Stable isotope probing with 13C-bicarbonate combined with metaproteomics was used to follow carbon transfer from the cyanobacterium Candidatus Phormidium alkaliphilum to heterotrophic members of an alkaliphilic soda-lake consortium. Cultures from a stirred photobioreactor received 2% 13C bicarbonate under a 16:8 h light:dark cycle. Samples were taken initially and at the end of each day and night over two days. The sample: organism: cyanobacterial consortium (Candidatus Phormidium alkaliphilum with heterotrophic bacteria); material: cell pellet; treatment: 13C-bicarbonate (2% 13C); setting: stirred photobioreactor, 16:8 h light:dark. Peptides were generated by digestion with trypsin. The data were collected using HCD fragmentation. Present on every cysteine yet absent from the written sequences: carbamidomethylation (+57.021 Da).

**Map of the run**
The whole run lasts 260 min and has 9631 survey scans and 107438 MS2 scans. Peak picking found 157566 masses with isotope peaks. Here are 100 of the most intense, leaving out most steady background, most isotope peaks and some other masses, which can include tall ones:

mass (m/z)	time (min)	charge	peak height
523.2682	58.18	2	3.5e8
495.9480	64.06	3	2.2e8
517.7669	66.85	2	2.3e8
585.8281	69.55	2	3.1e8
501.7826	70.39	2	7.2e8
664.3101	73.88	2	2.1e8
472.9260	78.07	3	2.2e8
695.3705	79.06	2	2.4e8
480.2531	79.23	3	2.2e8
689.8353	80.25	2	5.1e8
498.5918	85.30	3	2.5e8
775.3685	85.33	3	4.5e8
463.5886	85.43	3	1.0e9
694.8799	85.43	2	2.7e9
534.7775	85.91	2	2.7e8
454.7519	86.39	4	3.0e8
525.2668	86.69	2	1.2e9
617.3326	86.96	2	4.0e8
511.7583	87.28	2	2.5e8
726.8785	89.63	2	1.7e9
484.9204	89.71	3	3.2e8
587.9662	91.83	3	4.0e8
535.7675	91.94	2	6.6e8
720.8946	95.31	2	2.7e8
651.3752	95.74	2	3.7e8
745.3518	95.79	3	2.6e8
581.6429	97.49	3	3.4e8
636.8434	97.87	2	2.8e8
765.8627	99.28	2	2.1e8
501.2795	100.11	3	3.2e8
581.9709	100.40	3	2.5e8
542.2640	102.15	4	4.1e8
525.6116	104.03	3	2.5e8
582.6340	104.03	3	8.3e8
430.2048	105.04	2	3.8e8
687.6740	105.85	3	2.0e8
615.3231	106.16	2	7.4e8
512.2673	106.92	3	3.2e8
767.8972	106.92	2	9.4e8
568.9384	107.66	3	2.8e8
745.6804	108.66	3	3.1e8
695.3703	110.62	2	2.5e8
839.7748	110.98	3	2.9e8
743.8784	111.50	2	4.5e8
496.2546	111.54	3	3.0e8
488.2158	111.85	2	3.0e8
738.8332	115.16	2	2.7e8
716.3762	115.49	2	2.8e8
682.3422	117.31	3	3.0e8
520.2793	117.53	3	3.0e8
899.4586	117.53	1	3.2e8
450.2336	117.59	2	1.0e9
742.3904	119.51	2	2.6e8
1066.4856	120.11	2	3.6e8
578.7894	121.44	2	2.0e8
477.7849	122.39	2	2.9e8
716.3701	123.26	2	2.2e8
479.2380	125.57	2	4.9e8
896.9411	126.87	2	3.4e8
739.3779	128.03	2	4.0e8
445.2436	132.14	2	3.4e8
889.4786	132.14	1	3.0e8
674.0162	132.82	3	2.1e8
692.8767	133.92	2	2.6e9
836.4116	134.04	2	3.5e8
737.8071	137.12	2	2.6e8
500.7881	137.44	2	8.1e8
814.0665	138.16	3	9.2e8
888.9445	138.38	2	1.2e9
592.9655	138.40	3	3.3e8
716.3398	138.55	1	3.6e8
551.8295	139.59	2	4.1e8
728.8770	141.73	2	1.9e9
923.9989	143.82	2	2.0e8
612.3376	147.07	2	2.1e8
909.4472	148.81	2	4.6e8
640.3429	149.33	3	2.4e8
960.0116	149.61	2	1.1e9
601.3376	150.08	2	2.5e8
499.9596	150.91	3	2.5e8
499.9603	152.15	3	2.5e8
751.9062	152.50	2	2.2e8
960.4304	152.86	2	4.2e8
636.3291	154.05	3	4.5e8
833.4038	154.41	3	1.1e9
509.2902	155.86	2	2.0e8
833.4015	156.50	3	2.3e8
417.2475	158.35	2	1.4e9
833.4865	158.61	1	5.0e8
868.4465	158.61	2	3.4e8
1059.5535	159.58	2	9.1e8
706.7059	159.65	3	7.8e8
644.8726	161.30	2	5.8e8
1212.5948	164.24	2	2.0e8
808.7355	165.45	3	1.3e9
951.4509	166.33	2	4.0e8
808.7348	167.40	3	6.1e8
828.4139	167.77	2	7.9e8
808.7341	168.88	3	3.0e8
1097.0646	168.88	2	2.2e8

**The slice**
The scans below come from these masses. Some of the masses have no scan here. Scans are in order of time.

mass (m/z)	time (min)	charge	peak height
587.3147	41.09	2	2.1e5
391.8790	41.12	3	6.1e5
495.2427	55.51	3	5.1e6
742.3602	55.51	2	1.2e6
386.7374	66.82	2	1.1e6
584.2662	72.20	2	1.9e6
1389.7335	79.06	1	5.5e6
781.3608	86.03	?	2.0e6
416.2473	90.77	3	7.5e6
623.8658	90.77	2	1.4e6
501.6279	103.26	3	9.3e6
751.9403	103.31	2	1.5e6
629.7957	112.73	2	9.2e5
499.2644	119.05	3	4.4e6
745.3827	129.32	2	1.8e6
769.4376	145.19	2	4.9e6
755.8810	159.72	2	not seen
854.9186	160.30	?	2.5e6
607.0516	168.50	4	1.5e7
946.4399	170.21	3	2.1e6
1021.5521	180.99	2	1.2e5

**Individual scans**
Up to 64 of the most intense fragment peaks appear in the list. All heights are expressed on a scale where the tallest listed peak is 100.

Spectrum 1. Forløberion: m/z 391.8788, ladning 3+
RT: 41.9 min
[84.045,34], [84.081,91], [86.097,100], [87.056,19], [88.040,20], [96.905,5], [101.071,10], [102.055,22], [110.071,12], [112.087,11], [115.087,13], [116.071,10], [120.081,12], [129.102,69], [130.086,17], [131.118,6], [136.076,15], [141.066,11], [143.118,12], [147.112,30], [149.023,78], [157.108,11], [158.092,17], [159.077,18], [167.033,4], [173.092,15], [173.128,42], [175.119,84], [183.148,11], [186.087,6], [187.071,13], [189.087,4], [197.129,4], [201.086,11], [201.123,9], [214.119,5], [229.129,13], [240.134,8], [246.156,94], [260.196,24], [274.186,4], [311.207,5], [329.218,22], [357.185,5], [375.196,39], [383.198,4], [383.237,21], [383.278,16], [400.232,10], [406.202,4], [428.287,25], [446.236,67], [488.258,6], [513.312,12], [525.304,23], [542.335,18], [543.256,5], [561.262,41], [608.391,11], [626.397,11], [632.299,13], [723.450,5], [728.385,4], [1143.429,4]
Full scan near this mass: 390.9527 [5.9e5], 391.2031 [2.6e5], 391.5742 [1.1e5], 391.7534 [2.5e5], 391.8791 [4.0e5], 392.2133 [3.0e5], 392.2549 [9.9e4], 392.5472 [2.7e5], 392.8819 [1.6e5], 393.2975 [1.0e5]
Best hit: KSIVNADAEAR (confidence 99%)
Fragment annotation:
immonium E-H2O: 84.045
immonium K-NH3: 84.081
immonium L/I: 86.097
immonium N: 87.056
immonium D: 88.040
immonium E: 102.055
immonium R-NH3: 112.087
y(1)-H2O: 157.108
y(1)-NH3: 158.092
internal AD-CO: 159.077
internal AE-CO: 173.092
internal SI-CO: 173.128
y(1): 175.119
internal NA: 186.087
internal AD: 187.071
internal AE: 201.086
internal SI: 201.123
internal VN: 214.119
y(2)-NH3: 229.129
y(2): 246.156
b(3)-H2O: 311.207
b(3): 329.218
y(3)-H2O: 357.185
y(3): 375.196
b(4): 428.287
y(4): 446.236
b(5)-NH3: 525.304
b(5): 542.335
y(5)-H2O: 543.256
y(5): 561.262
y(6): 632.299

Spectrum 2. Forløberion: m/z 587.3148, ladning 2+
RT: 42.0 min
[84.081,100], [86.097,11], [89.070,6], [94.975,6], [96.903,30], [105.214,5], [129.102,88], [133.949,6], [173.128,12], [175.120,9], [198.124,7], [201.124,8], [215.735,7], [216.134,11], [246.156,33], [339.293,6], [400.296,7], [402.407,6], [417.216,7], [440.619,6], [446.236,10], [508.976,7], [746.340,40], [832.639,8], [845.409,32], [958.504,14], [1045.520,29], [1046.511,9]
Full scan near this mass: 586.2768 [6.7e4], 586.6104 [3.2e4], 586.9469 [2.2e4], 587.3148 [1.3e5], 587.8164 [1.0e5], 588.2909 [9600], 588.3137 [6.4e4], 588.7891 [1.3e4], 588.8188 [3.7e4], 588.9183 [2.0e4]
Same neutral mass as scan 1, in a different charge state and at about the same time. Recurring here: scan 1's y(1), y(2) and y(4).
Best hit: KSIVNADAEAR (confidence 99%)
Fragment annotation:
immonium K-NH3: 84.081
immonium L/I: 86.097
y(1): 175.120
b(2)-H2O: 198.124
b(2): 216.134
y(2): 246.156
y(4): 446.236
y(7): 746.340
y(8): 845.409
y(9): 958.504
y(10): 1045.520

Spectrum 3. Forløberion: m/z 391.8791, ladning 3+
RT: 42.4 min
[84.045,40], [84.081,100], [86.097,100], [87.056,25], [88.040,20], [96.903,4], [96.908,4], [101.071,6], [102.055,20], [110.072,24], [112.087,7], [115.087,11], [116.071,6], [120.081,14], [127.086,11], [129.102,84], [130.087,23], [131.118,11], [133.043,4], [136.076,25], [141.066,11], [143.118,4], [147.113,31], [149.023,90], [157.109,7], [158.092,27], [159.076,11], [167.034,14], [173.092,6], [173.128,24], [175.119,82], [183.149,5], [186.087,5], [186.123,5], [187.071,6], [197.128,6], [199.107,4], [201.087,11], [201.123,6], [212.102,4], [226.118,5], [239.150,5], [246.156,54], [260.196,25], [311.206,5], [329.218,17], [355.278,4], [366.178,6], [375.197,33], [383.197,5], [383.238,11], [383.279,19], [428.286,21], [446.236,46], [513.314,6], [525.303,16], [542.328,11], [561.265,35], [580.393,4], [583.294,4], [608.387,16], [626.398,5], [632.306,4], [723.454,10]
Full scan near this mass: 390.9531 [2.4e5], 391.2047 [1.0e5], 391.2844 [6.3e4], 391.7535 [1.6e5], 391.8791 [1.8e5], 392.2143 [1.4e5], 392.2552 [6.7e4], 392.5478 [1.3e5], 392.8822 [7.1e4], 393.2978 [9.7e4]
Same neutral mass as scan 2, in a different charge state and at about the same time. The peaks in common include that scan's y(1), y(2) and y(4).
Best hit: KSIVNADAEAR (confidence 99%)
Fragment annotation:
immonium E-H2O: 84.045
immonium K-NH3: 84.081
immonium L/I: 86.097
immonium N: 87.056
immonium D: 88.040
immonium E: 102.055
immonium R-NH3: 112.087
y(1)-H2O: 157.109
y(1)-NH3: 158.092
y(1): 175.119
b(2)-NH3: 199.107
y(2): 246.156
b(3)-H2O: 311.206
b(3): 329.218
y(3): 375.197
b(4): 428.286
y(4): 446.236
b(5)-NH3: 525.303
b(5): 542.328
y(5): 561.265
y(6): 632.306

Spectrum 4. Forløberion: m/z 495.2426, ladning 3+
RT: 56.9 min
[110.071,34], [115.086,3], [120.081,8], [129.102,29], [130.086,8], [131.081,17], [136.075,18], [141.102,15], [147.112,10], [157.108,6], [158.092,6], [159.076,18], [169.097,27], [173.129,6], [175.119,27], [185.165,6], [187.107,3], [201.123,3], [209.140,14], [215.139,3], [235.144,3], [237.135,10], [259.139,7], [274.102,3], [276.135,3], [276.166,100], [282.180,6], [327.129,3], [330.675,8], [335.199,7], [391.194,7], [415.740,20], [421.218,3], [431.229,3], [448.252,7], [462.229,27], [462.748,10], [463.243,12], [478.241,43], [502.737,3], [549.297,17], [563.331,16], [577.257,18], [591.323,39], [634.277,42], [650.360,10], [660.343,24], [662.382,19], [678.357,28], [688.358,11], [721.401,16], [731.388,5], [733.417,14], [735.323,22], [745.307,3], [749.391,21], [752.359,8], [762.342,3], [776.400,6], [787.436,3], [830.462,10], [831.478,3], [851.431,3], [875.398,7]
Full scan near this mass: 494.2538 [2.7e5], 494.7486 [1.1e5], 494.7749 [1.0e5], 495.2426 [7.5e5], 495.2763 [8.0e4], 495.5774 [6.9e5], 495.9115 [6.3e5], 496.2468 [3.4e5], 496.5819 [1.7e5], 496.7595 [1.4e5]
Best hit: RTYGLSATGDADTR (confidence 99%)
Fragment annotation:
internal SA-CO: 131.081
immonium Y: 136.075
y(1)-H2O: 157.108
y(1)-NH3: 158.092
internal SA: 159.076
internal LS-CO: 173.129
y(1): 175.119
internal LS: 201.123
y(2)-NH3: 259.139
internal TGD: 274.102
y(2): 276.166
b(6)-H2O(2+): 330.675
y(3): 391.194
b(3): 421.218
y(4): 462.229
b(4): 478.241
b(10)-H2O(2+): 502.737
a(5): 563.331
y(5): 577.257
b(5): 591.323
y(6): 634.277
a(6): 650.360
b(6)-H2O: 660.343
b(6): 678.357
a(7): 721.401
b(7)-H2O: 731.388
y(7): 735.323
b(7): 749.391

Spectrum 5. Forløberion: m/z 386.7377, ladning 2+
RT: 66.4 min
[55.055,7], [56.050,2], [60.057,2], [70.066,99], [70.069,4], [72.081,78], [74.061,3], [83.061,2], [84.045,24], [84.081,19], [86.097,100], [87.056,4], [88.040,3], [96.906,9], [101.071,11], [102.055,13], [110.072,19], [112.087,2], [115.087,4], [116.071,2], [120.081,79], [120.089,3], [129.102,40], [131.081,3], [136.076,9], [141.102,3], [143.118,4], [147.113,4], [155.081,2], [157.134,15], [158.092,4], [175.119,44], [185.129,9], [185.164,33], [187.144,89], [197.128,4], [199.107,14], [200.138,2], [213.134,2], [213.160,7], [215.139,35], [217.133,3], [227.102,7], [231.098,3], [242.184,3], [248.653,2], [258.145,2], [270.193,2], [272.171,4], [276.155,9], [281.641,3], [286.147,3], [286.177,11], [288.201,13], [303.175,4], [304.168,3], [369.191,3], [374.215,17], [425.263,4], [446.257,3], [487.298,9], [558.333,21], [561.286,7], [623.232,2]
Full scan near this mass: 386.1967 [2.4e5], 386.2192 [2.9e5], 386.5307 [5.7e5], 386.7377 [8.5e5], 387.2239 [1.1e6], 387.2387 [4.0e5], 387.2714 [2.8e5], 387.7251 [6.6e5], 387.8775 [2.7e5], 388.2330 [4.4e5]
Best hit: TLAIAAGR (confidence 99%)
Fragment annotation:
a(1): 74.061
immonium L/I: 86.097
immonium R-NH3: 112.087
y(1)-NH3: 158.092
y(1): 175.119
a(2): 187.144
b(2)-H2O: 197.128
b(2): 215.139
y(3)-NH3: 286.147
b(3): 286.177
y(3): 303.175
y(4): 374.215
y(5): 487.298
y(6): 558.333

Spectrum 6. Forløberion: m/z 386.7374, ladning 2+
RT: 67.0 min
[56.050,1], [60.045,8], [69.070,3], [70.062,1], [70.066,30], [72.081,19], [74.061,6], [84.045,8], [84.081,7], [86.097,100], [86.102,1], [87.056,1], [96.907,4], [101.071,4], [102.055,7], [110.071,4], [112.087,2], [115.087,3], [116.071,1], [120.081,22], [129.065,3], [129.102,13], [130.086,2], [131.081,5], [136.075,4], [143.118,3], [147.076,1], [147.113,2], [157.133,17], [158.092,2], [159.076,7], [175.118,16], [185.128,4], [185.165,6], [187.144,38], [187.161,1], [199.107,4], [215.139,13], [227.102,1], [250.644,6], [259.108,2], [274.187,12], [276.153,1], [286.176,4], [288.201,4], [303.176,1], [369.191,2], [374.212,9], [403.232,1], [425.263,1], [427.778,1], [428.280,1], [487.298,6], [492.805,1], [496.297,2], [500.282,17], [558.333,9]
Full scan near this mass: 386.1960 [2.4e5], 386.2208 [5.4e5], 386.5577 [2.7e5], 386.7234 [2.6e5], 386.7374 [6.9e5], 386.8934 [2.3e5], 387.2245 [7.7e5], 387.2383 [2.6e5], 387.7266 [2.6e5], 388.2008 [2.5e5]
Same precursor as scan 5. The peaks in common include scan 5's b(2), b(3), y(1), y(3), y(4), y(5) and y(6).
Best hit: TLAIAAGR (confidence 99%)
Fragment annotation:
a(1): 74.061
immonium L/I: 86.097
internal AG-CO: 101.071
immonium R-NH3: 112.087
internal AG: 129.065
internal LA-CO: 157.133
y(1)-NH3: 158.092
y(1): 175.118
internal LA: 185.128
a(2): 187.144
b(2): 215.139
b(3): 286.176
y(3): 303.176
y(4): 374.212
y(5): 487.298
y(6): 558.333

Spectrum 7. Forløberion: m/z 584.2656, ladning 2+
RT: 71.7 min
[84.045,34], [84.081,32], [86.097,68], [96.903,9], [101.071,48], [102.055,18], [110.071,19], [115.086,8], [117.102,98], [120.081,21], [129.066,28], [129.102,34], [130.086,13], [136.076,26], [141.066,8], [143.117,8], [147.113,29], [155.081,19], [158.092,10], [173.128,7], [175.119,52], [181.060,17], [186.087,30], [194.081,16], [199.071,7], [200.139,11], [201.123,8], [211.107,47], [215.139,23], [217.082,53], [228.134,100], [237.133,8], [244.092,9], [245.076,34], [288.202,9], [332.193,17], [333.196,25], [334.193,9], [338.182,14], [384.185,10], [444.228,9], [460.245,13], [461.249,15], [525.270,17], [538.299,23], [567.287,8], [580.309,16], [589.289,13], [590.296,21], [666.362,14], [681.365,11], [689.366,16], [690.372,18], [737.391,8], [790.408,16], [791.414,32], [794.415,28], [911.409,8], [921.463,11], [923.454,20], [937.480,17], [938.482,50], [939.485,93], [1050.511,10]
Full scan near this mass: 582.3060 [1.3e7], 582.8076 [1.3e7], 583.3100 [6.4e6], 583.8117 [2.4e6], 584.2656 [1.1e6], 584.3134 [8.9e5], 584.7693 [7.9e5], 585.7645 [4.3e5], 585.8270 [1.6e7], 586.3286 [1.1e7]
Best hit: DEEGAQSLYR (confidence 99%)
Fragment annotation:
immonium E-H2O: 84.045
immonium L/I: 86.097
immonium Q: 101.071
immonium E: 102.055
immonium Y: 136.076
y(1)-NH3: 158.092
y(1): 175.119
a(2): 217.082
b(2): 245.076
y(2): 338.182
y(4): 538.299
y(5): 666.362
y(6): 737.391
y(7): 794.415
y(8): 923.454

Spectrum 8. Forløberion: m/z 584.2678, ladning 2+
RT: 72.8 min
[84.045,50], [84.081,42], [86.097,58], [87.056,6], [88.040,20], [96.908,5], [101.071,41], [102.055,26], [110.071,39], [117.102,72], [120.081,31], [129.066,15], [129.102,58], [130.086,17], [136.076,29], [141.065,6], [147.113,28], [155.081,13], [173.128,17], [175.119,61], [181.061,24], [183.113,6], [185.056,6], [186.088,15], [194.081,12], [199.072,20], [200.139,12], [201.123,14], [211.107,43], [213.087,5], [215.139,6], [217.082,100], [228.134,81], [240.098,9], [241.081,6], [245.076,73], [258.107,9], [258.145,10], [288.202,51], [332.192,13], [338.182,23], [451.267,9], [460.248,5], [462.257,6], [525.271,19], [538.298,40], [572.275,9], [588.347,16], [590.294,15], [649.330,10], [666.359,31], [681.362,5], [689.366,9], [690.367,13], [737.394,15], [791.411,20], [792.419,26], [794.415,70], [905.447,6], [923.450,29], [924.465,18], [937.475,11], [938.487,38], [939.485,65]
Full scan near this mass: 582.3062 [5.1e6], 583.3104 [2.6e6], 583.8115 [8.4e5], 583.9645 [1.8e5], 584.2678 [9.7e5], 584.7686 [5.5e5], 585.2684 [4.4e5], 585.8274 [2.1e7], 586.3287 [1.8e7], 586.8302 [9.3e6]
The same precursor as scan 7. Shared peaks include scan 7's b(2), y(1), y(2), y(4), y(5), y(6), y(7) and y(8).
Best hit: DEEGAQSLYR (confidence 99%)
Fragment annotation:
immonium E-H2O: 84.045
immonium L/I: 86.097
a(1): 88.040
immonium Q: 101.071
immonium E: 102.055
immonium Y: 136.076
y(1): 175.119
a(2): 217.082
internal EGA-H2O: 240.098
b(2): 245.076
internal EGA: 258.107
y(2): 338.182
y(3): 451.267
y(4): 538.298
y(5)-NH3: 649.330
y(5): 666.359
y(6): 737.394
y(7): 794.415
y(8)-H2O: 905.447
y(8): 923.450

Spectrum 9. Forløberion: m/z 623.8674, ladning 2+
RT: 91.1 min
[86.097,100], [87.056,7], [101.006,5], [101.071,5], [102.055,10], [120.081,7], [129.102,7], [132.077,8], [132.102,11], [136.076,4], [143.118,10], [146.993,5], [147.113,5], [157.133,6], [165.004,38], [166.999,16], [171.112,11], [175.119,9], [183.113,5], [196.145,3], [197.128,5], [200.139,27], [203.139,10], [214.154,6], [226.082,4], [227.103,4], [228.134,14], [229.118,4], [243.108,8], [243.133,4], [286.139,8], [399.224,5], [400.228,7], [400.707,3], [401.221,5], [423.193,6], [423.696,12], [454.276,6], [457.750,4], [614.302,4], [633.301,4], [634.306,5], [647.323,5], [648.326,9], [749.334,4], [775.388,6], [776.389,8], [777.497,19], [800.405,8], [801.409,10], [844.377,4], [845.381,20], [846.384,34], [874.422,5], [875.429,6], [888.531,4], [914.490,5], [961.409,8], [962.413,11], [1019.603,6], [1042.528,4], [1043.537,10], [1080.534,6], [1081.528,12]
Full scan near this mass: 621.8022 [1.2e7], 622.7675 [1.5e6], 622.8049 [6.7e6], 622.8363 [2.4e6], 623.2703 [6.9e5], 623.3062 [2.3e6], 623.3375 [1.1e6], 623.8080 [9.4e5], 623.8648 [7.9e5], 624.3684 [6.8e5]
Best hit: NLNQPLLGHLK (confidence 90%)
Fragment annotation:
immonium L/I: 86.097
a(1): 87.056
immonium Q: 101.071
y(1)-H2O: 129.102
y(1): 147.113
a(2): 200.139
b(2): 228.134
y(4): 454.276
y(7): 777.497
y(8)-NH3: 888.531
y(9): 1019.603

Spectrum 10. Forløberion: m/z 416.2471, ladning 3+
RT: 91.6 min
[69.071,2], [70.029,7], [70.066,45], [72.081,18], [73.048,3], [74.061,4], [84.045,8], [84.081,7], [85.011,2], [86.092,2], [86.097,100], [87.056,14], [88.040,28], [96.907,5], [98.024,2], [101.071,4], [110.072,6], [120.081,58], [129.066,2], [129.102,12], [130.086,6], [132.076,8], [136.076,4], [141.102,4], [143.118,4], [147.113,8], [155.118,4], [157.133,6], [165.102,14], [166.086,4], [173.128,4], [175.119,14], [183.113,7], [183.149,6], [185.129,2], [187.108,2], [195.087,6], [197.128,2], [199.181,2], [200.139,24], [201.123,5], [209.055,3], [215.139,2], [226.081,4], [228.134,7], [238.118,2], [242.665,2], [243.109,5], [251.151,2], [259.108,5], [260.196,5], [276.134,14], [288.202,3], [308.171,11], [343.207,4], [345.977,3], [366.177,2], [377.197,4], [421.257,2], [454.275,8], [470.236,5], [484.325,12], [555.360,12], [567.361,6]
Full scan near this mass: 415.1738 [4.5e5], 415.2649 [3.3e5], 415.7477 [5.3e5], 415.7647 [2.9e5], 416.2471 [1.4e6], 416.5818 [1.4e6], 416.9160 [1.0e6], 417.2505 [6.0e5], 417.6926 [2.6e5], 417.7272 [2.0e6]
Same neutral mass as scan 9, in a different charge state. The peaks in common include scan 9's b(2), y(1) and y(4).
Best hit: NLNQPLLGHLK (confidence 99%)
Fragment annotation:
immonium P: 70.066
y(1)(2+): 74.061
immonium Q-NH3: 84.045
immonium K-NH3: 84.081
immonium L/I: 86.097
a(1): 87.056
immonium Q: 101.071
immonium H: 110.072
y(1)-H2O: 129.102
y(1)-NH3: 130.086
y(1): 147.113
internal GH: 195.087
a(2): 200.139
b(2): 228.134
internal NQ: 243.109
internal HL: 251.151
y(2): 260.196
internal LGH: 308.171
internal LLGH: 421.257
y(4): 454.275
b(4): 470.236
y(5): 567.361

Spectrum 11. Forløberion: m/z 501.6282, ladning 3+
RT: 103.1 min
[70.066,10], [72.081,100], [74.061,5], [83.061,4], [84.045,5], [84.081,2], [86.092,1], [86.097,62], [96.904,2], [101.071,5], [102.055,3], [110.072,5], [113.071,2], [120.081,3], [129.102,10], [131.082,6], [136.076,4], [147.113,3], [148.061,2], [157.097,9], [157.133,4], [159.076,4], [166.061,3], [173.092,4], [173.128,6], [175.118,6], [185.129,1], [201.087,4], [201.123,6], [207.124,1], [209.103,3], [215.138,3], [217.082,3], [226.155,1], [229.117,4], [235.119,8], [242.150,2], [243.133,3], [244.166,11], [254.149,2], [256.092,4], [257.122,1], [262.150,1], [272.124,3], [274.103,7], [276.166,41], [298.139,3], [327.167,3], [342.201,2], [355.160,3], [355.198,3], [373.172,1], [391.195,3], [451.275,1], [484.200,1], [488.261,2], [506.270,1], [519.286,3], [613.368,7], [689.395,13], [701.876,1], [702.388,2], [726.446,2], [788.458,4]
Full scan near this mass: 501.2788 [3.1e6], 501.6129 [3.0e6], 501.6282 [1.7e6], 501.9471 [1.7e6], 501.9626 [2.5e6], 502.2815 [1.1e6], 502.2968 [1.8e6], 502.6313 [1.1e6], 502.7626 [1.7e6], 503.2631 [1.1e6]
Best hit: ASLPHASIILQQPK (confidence 90%)
Fragment annotation:
immonium P: 70.066
y(1)(2+): 74.061
immonium Q-NH3: 84.045
immonium K-NH3: 84.081
immonium L/I: 86.097
immonium Q: 101.071
immonium H: 110.072
y(1)-H2O: 129.102
a(2): 131.082
y(1): 147.113
b(2): 159.076
y(2)-H2O: 226.155
y(2): 244.166
b(3)-H2O: 254.149
y(3)-NH3: 355.198
b(5)-H2O: 488.261
b(5): 506.270
y(5): 613.368
y(6): 726.446

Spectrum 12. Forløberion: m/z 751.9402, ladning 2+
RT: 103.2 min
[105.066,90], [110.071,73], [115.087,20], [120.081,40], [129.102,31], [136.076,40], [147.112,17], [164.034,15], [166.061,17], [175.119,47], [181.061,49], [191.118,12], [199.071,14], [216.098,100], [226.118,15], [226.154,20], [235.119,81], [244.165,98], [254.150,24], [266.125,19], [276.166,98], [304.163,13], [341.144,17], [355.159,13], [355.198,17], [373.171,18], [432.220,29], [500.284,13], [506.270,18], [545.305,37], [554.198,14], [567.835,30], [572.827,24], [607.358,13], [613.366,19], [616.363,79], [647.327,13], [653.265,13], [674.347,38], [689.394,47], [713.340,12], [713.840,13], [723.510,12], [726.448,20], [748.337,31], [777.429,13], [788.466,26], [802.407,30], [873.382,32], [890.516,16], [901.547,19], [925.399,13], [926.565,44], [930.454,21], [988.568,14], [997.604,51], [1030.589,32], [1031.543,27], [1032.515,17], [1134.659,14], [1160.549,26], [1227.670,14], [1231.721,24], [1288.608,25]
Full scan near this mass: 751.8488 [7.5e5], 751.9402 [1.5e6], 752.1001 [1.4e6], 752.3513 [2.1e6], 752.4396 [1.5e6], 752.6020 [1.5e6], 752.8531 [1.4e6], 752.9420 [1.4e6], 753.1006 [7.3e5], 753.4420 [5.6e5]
Same neutral mass as scan 11, at another charge and at about the same time. Shared peaks include that scan's b(5), y(1), y(2), y(5) and y(6).
Best hit: ASLPHASIILQQPK (confidence 99%)
Fragment annotation:
immonium H: 110.071
y(1)-H2O: 129.102
y(1): 147.112
y(2)-H2O: 226.154
y(2): 244.165
b(3)-H2O: 254.150
y(3)-NH3: 355.198
y(4): 500.284
b(5): 506.270
y(10)(2+): 567.835
y(11)-H2O(2+): 607.358
y(5): 613.366
y(11)(2+): 616.363
y(6): 726.448
b(8): 777.429
b(9): 890.516
y(8): 926.565
y(9): 997.604
y(10): 1134.659
y(11): 1231.721

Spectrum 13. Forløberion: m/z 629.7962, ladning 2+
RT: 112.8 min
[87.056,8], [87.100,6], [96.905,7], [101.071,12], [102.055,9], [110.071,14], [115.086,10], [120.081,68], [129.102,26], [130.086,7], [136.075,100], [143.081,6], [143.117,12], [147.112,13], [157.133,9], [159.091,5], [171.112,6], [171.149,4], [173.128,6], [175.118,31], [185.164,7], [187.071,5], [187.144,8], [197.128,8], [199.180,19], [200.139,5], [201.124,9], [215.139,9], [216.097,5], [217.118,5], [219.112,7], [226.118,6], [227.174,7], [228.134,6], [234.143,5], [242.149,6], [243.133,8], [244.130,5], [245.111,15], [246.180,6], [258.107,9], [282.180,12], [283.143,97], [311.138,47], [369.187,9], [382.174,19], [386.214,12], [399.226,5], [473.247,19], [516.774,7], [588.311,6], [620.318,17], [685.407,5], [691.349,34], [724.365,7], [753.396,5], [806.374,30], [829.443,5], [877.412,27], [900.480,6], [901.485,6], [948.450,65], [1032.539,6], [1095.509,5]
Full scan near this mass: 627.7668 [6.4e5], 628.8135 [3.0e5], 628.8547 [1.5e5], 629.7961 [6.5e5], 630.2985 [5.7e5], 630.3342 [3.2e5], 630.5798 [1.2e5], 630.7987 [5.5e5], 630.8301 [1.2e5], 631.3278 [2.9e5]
Best hit: YFAADAFSPNR (confidence 99%)
Fragment annotation:
immonium N: 87.056
internal AA-CO: 115.086
immonium F: 120.081
immonium Y: 136.075
internal AA: 143.081
y(1): 175.118
internal AD: 187.071
internal FA: 219.112
internal AAD: 258.107
a(2): 283.143
b(2): 311.138
y(3)-NH3: 369.187
b(3): 382.174
y(3): 386.214
y(4): 473.247
y(5): 620.318
y(6): 691.349
y(7): 806.374
y(8): 877.412
y(9): 948.450
y(10): 1095.509

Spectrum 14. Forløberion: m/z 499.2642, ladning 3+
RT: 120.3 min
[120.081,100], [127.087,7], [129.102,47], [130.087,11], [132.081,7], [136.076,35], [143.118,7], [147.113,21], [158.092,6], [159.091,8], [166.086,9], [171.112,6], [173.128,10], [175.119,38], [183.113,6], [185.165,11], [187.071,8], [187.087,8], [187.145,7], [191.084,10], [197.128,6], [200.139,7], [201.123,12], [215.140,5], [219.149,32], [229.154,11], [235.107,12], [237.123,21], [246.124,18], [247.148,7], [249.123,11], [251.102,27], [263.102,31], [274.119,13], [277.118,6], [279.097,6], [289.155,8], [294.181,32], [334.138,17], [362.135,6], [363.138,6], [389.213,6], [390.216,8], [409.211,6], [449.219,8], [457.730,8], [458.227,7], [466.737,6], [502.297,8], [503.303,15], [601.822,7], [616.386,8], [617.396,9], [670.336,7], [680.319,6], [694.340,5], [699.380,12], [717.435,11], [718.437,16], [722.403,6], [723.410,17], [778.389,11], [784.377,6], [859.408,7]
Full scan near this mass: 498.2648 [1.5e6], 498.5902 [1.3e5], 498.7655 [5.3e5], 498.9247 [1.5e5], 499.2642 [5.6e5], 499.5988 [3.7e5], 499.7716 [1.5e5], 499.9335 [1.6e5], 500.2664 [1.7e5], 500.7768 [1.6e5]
Best hit: VFEGLKQDGIDFK (confidence 90%)
Fragment annotation:
immonium F: 120.081
y(1)-H2O: 129.102
y(1)-NH3: 130.087
y(1): 147.113
a(2): 219.149
y(2): 294.181
internal FEG: 334.138
y(3): 409.211
y(6): 694.340

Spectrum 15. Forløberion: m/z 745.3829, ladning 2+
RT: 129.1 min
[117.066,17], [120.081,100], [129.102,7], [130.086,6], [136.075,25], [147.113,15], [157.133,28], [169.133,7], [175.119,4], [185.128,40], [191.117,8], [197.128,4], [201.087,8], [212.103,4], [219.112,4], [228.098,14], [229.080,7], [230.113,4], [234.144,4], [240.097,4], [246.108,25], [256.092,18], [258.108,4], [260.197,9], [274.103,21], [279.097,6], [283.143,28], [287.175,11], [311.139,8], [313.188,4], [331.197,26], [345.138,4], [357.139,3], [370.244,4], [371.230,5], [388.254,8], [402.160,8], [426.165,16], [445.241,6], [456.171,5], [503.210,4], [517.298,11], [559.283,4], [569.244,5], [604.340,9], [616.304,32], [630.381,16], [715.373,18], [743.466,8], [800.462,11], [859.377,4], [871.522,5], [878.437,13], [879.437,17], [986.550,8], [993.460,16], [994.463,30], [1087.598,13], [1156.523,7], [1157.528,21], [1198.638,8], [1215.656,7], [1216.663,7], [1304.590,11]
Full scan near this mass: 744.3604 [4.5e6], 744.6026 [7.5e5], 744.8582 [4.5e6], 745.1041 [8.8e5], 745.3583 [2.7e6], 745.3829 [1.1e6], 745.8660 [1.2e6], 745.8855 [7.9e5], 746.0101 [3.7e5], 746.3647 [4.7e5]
Best hit: [+42.0106]-MSAATDQILEQLK (confidence 90%)
Fragment annotation:
y(1)-H2O: 129.102
y(1)-NH3: 130.086
y(1): 147.113
y(2): 260.197
y(3)-H2O: 370.244
y(3)-NH3: 371.230
y(3): 388.254
y(4): 517.298
y(5): 630.381
y(6): 743.466
y(7): 871.522
y(8): 986.550
y(9): 1087.598
Likely co-fragmented peptide: LAFYDYVGNNPSK, 2+, precursor 744.36. Ions: b(2) 185.128, y(2) 234.144, y(3) 331.197, y(4) 445.241, y(5) 559.283, y(6) 616.304, y(7) 715.373, y(8) 878.437, y(9) 993.460, y(10) 1156.523, b(10) 1157.528

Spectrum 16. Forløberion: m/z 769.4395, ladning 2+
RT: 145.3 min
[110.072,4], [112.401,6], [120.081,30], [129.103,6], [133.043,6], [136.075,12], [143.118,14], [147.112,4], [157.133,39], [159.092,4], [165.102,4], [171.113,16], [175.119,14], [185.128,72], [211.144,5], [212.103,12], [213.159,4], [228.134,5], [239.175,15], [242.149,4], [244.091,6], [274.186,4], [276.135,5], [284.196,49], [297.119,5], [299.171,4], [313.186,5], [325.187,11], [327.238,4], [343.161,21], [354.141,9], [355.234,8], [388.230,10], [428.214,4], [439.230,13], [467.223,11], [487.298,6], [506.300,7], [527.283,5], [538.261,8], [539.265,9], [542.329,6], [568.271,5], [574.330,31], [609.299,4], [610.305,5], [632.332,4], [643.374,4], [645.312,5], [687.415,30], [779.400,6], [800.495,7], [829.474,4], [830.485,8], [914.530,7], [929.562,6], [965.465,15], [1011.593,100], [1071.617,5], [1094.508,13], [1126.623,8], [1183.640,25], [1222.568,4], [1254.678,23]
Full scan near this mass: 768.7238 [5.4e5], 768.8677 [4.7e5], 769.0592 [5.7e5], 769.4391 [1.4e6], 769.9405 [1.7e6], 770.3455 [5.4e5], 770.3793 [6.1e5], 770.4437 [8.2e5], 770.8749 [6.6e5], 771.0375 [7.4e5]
Best hit: ALVAGDPNIISVNVR (confidence 99%)
Fragment annotation:
internal VA-CO: 143.118
a(2): 157.133
internal VA: 171.113
y(1): 175.119
b(2): 185.128
internal PN: 212.103
internal LV: 213.159
internal NI: 228.134
internal AGD: 244.091
y(2): 274.186
b(3): 284.196
internal VNV: 313.186
internal PNI: 325.187
a(4): 327.238
internal VAGD: 343.161
b(4): 355.234
y(3): 388.230
y(4): 487.298
y(9)(2+): 506.300
b(6): 527.283
y(5): 574.330
y(6): 687.415
y(7): 800.495
y(9): 1011.593
y(10): 1126.623
y(11): 1183.640
y(12): 1254.678

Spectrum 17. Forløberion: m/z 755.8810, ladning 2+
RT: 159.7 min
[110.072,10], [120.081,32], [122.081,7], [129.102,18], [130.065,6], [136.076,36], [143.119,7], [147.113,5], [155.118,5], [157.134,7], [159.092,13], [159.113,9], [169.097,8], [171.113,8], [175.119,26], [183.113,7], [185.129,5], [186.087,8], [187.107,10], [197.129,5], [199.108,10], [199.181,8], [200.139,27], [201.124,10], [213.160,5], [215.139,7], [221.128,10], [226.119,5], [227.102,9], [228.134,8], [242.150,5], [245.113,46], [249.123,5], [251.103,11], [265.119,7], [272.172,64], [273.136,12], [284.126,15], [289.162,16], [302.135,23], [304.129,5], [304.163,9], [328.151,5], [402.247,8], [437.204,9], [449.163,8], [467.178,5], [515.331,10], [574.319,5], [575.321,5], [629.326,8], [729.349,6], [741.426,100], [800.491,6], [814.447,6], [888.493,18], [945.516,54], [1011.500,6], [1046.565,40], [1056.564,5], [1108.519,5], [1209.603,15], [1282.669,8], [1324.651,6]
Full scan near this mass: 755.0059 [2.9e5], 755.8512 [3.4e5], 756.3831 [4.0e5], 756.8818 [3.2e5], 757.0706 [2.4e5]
Best hit: VSDYTGFPEILGGR (confidence 99%)
Fragment annotation:
immonium F: 120.081
immonium Y: 136.076
internal LG-CO: 143.119
a(2): 159.113
b(2)-H2O: 169.097
internal LG: 171.113
y(1): 175.119
b(2): 187.107
internal PE-CO: 199.108
internal PE: 227.102
internal LGG: 228.134
internal YT: 265.119
b(3)-H2O: 284.126
y(3): 289.162
b(3): 302.135
y(4): 402.247
internal SDYT: 467.178
y(5): 515.331
y(7): 741.426
y(8): 888.493
y(9): 945.516
y(10): 1046.565
y(12): 1324.651

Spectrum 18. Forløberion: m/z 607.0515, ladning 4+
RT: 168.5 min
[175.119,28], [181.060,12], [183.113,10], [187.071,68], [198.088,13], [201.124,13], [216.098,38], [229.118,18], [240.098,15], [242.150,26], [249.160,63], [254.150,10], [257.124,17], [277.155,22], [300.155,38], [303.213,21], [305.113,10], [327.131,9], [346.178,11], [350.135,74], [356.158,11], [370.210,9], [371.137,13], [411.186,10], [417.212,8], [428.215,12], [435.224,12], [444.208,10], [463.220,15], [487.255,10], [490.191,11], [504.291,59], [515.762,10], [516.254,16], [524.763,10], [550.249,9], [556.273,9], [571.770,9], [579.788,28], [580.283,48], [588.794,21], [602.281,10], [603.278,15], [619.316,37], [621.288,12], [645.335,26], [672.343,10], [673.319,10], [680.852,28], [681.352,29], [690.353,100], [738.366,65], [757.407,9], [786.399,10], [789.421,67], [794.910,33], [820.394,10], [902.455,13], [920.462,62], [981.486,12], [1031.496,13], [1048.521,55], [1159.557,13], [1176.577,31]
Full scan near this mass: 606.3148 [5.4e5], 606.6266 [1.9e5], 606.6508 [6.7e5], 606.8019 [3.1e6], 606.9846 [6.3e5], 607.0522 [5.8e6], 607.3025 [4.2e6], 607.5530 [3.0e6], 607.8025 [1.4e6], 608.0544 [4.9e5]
Best hit: unknown
Some peaks fit a peptide that may have been co-isolated: GEYLSASQLDALQQMVADSNKR, 4+, precursor 606.80. Ions: y(1) 175.119, b(2) 187.071, y(2) 303.213, b(3) 350.135, b(4) 463.220, y(4) 504.291, b(5) 550.249, y(5) 619.316, b(6) 621.288, y(6) 690.353, y(7) 789.421, y(8) 920.462, y(9) 1048.521, y(10) 1176.577

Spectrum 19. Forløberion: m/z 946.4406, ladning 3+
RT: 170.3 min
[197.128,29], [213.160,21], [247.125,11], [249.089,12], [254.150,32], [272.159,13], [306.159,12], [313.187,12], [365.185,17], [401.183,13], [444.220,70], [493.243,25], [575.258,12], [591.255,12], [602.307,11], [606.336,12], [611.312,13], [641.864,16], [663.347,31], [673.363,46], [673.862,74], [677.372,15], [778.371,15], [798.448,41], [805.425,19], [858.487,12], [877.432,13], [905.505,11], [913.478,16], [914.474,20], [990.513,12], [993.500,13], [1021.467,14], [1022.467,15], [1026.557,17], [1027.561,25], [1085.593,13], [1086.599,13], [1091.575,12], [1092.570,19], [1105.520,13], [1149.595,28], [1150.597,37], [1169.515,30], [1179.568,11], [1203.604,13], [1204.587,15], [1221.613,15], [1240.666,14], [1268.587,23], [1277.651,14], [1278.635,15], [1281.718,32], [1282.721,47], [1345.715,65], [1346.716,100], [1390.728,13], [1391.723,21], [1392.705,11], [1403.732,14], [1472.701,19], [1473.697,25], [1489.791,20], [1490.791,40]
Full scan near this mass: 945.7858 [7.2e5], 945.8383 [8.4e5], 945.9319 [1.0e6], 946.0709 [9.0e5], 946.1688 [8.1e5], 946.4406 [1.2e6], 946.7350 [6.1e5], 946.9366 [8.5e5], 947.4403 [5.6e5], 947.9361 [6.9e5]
Best hit: unknown

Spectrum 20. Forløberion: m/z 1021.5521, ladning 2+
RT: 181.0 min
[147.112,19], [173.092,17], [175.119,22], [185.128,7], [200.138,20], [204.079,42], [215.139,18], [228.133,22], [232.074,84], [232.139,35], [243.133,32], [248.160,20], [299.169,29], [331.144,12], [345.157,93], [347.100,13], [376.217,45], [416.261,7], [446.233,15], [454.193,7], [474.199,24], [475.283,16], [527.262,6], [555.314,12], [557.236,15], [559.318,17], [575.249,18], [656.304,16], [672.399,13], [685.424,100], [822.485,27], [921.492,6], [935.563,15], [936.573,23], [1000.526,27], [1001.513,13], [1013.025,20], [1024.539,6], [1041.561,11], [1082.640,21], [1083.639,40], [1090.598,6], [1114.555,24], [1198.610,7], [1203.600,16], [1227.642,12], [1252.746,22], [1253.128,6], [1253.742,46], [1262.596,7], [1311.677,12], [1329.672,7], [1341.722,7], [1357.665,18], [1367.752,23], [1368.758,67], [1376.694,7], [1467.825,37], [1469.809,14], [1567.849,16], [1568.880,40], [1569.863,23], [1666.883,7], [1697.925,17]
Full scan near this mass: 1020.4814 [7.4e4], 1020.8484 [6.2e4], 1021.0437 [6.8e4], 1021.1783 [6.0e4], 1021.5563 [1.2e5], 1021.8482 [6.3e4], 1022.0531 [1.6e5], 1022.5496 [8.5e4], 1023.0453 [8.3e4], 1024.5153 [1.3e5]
Best hit: CALETVDGLFLHPLVGATK at M+1 (confidence 90%)
Fragment annotation:
y(1): 147.112
internal AT: 173.092
internal AL: 185.128
a(2): 204.079
internal LE-CO: 215.139
internal VGA: 228.133
b(2): 232.074
internal LE: 243.133
y(2): 248.160
b(3): 345.157
y(4): 376.217
b(4): 474.199
y(5): 475.283
b(5)-H2O: 557.236
b(5): 575.249
b(6)-H2O: 656.304
y(7): 685.424
y(8): 822.485
y(9): 935.563
y(9) iso1: 936.573
y(10): 1082.640
y(10) iso1: 1083.639
y(12): 1252.746
y(12) iso1: 1253.742
y(13): 1367.752
y(13) iso1: 1368.758

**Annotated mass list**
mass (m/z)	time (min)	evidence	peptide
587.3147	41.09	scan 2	KSIVNADAEAR
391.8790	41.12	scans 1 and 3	KSIVNADAEAR
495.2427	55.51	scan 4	RTYGLSATGDADTR
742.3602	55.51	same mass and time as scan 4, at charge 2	RTYGLSATGDADTR
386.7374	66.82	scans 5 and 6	TLAIAAGR
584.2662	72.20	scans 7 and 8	DEEGAQSLYR
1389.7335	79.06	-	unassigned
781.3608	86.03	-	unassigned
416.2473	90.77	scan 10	NLNQPLLGHLK
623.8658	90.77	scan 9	NLNQPLLGHLK
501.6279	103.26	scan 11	ASLPHASIILQQPK
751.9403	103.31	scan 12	ASLPHASIILQQPK
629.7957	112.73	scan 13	YFAADAFSPNR
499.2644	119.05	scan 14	VFEGLKQDGIDFK
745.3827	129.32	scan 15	[+42.0106]-MSAATDQILEQLK
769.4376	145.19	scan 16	ALVAGDPNIISVNVR
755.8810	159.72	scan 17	VSDYTGFPEILGGR
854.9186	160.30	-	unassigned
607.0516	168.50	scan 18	unassigned
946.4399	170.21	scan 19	unassigned
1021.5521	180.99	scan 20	CALETVDGLFLHPLVGATK at M+1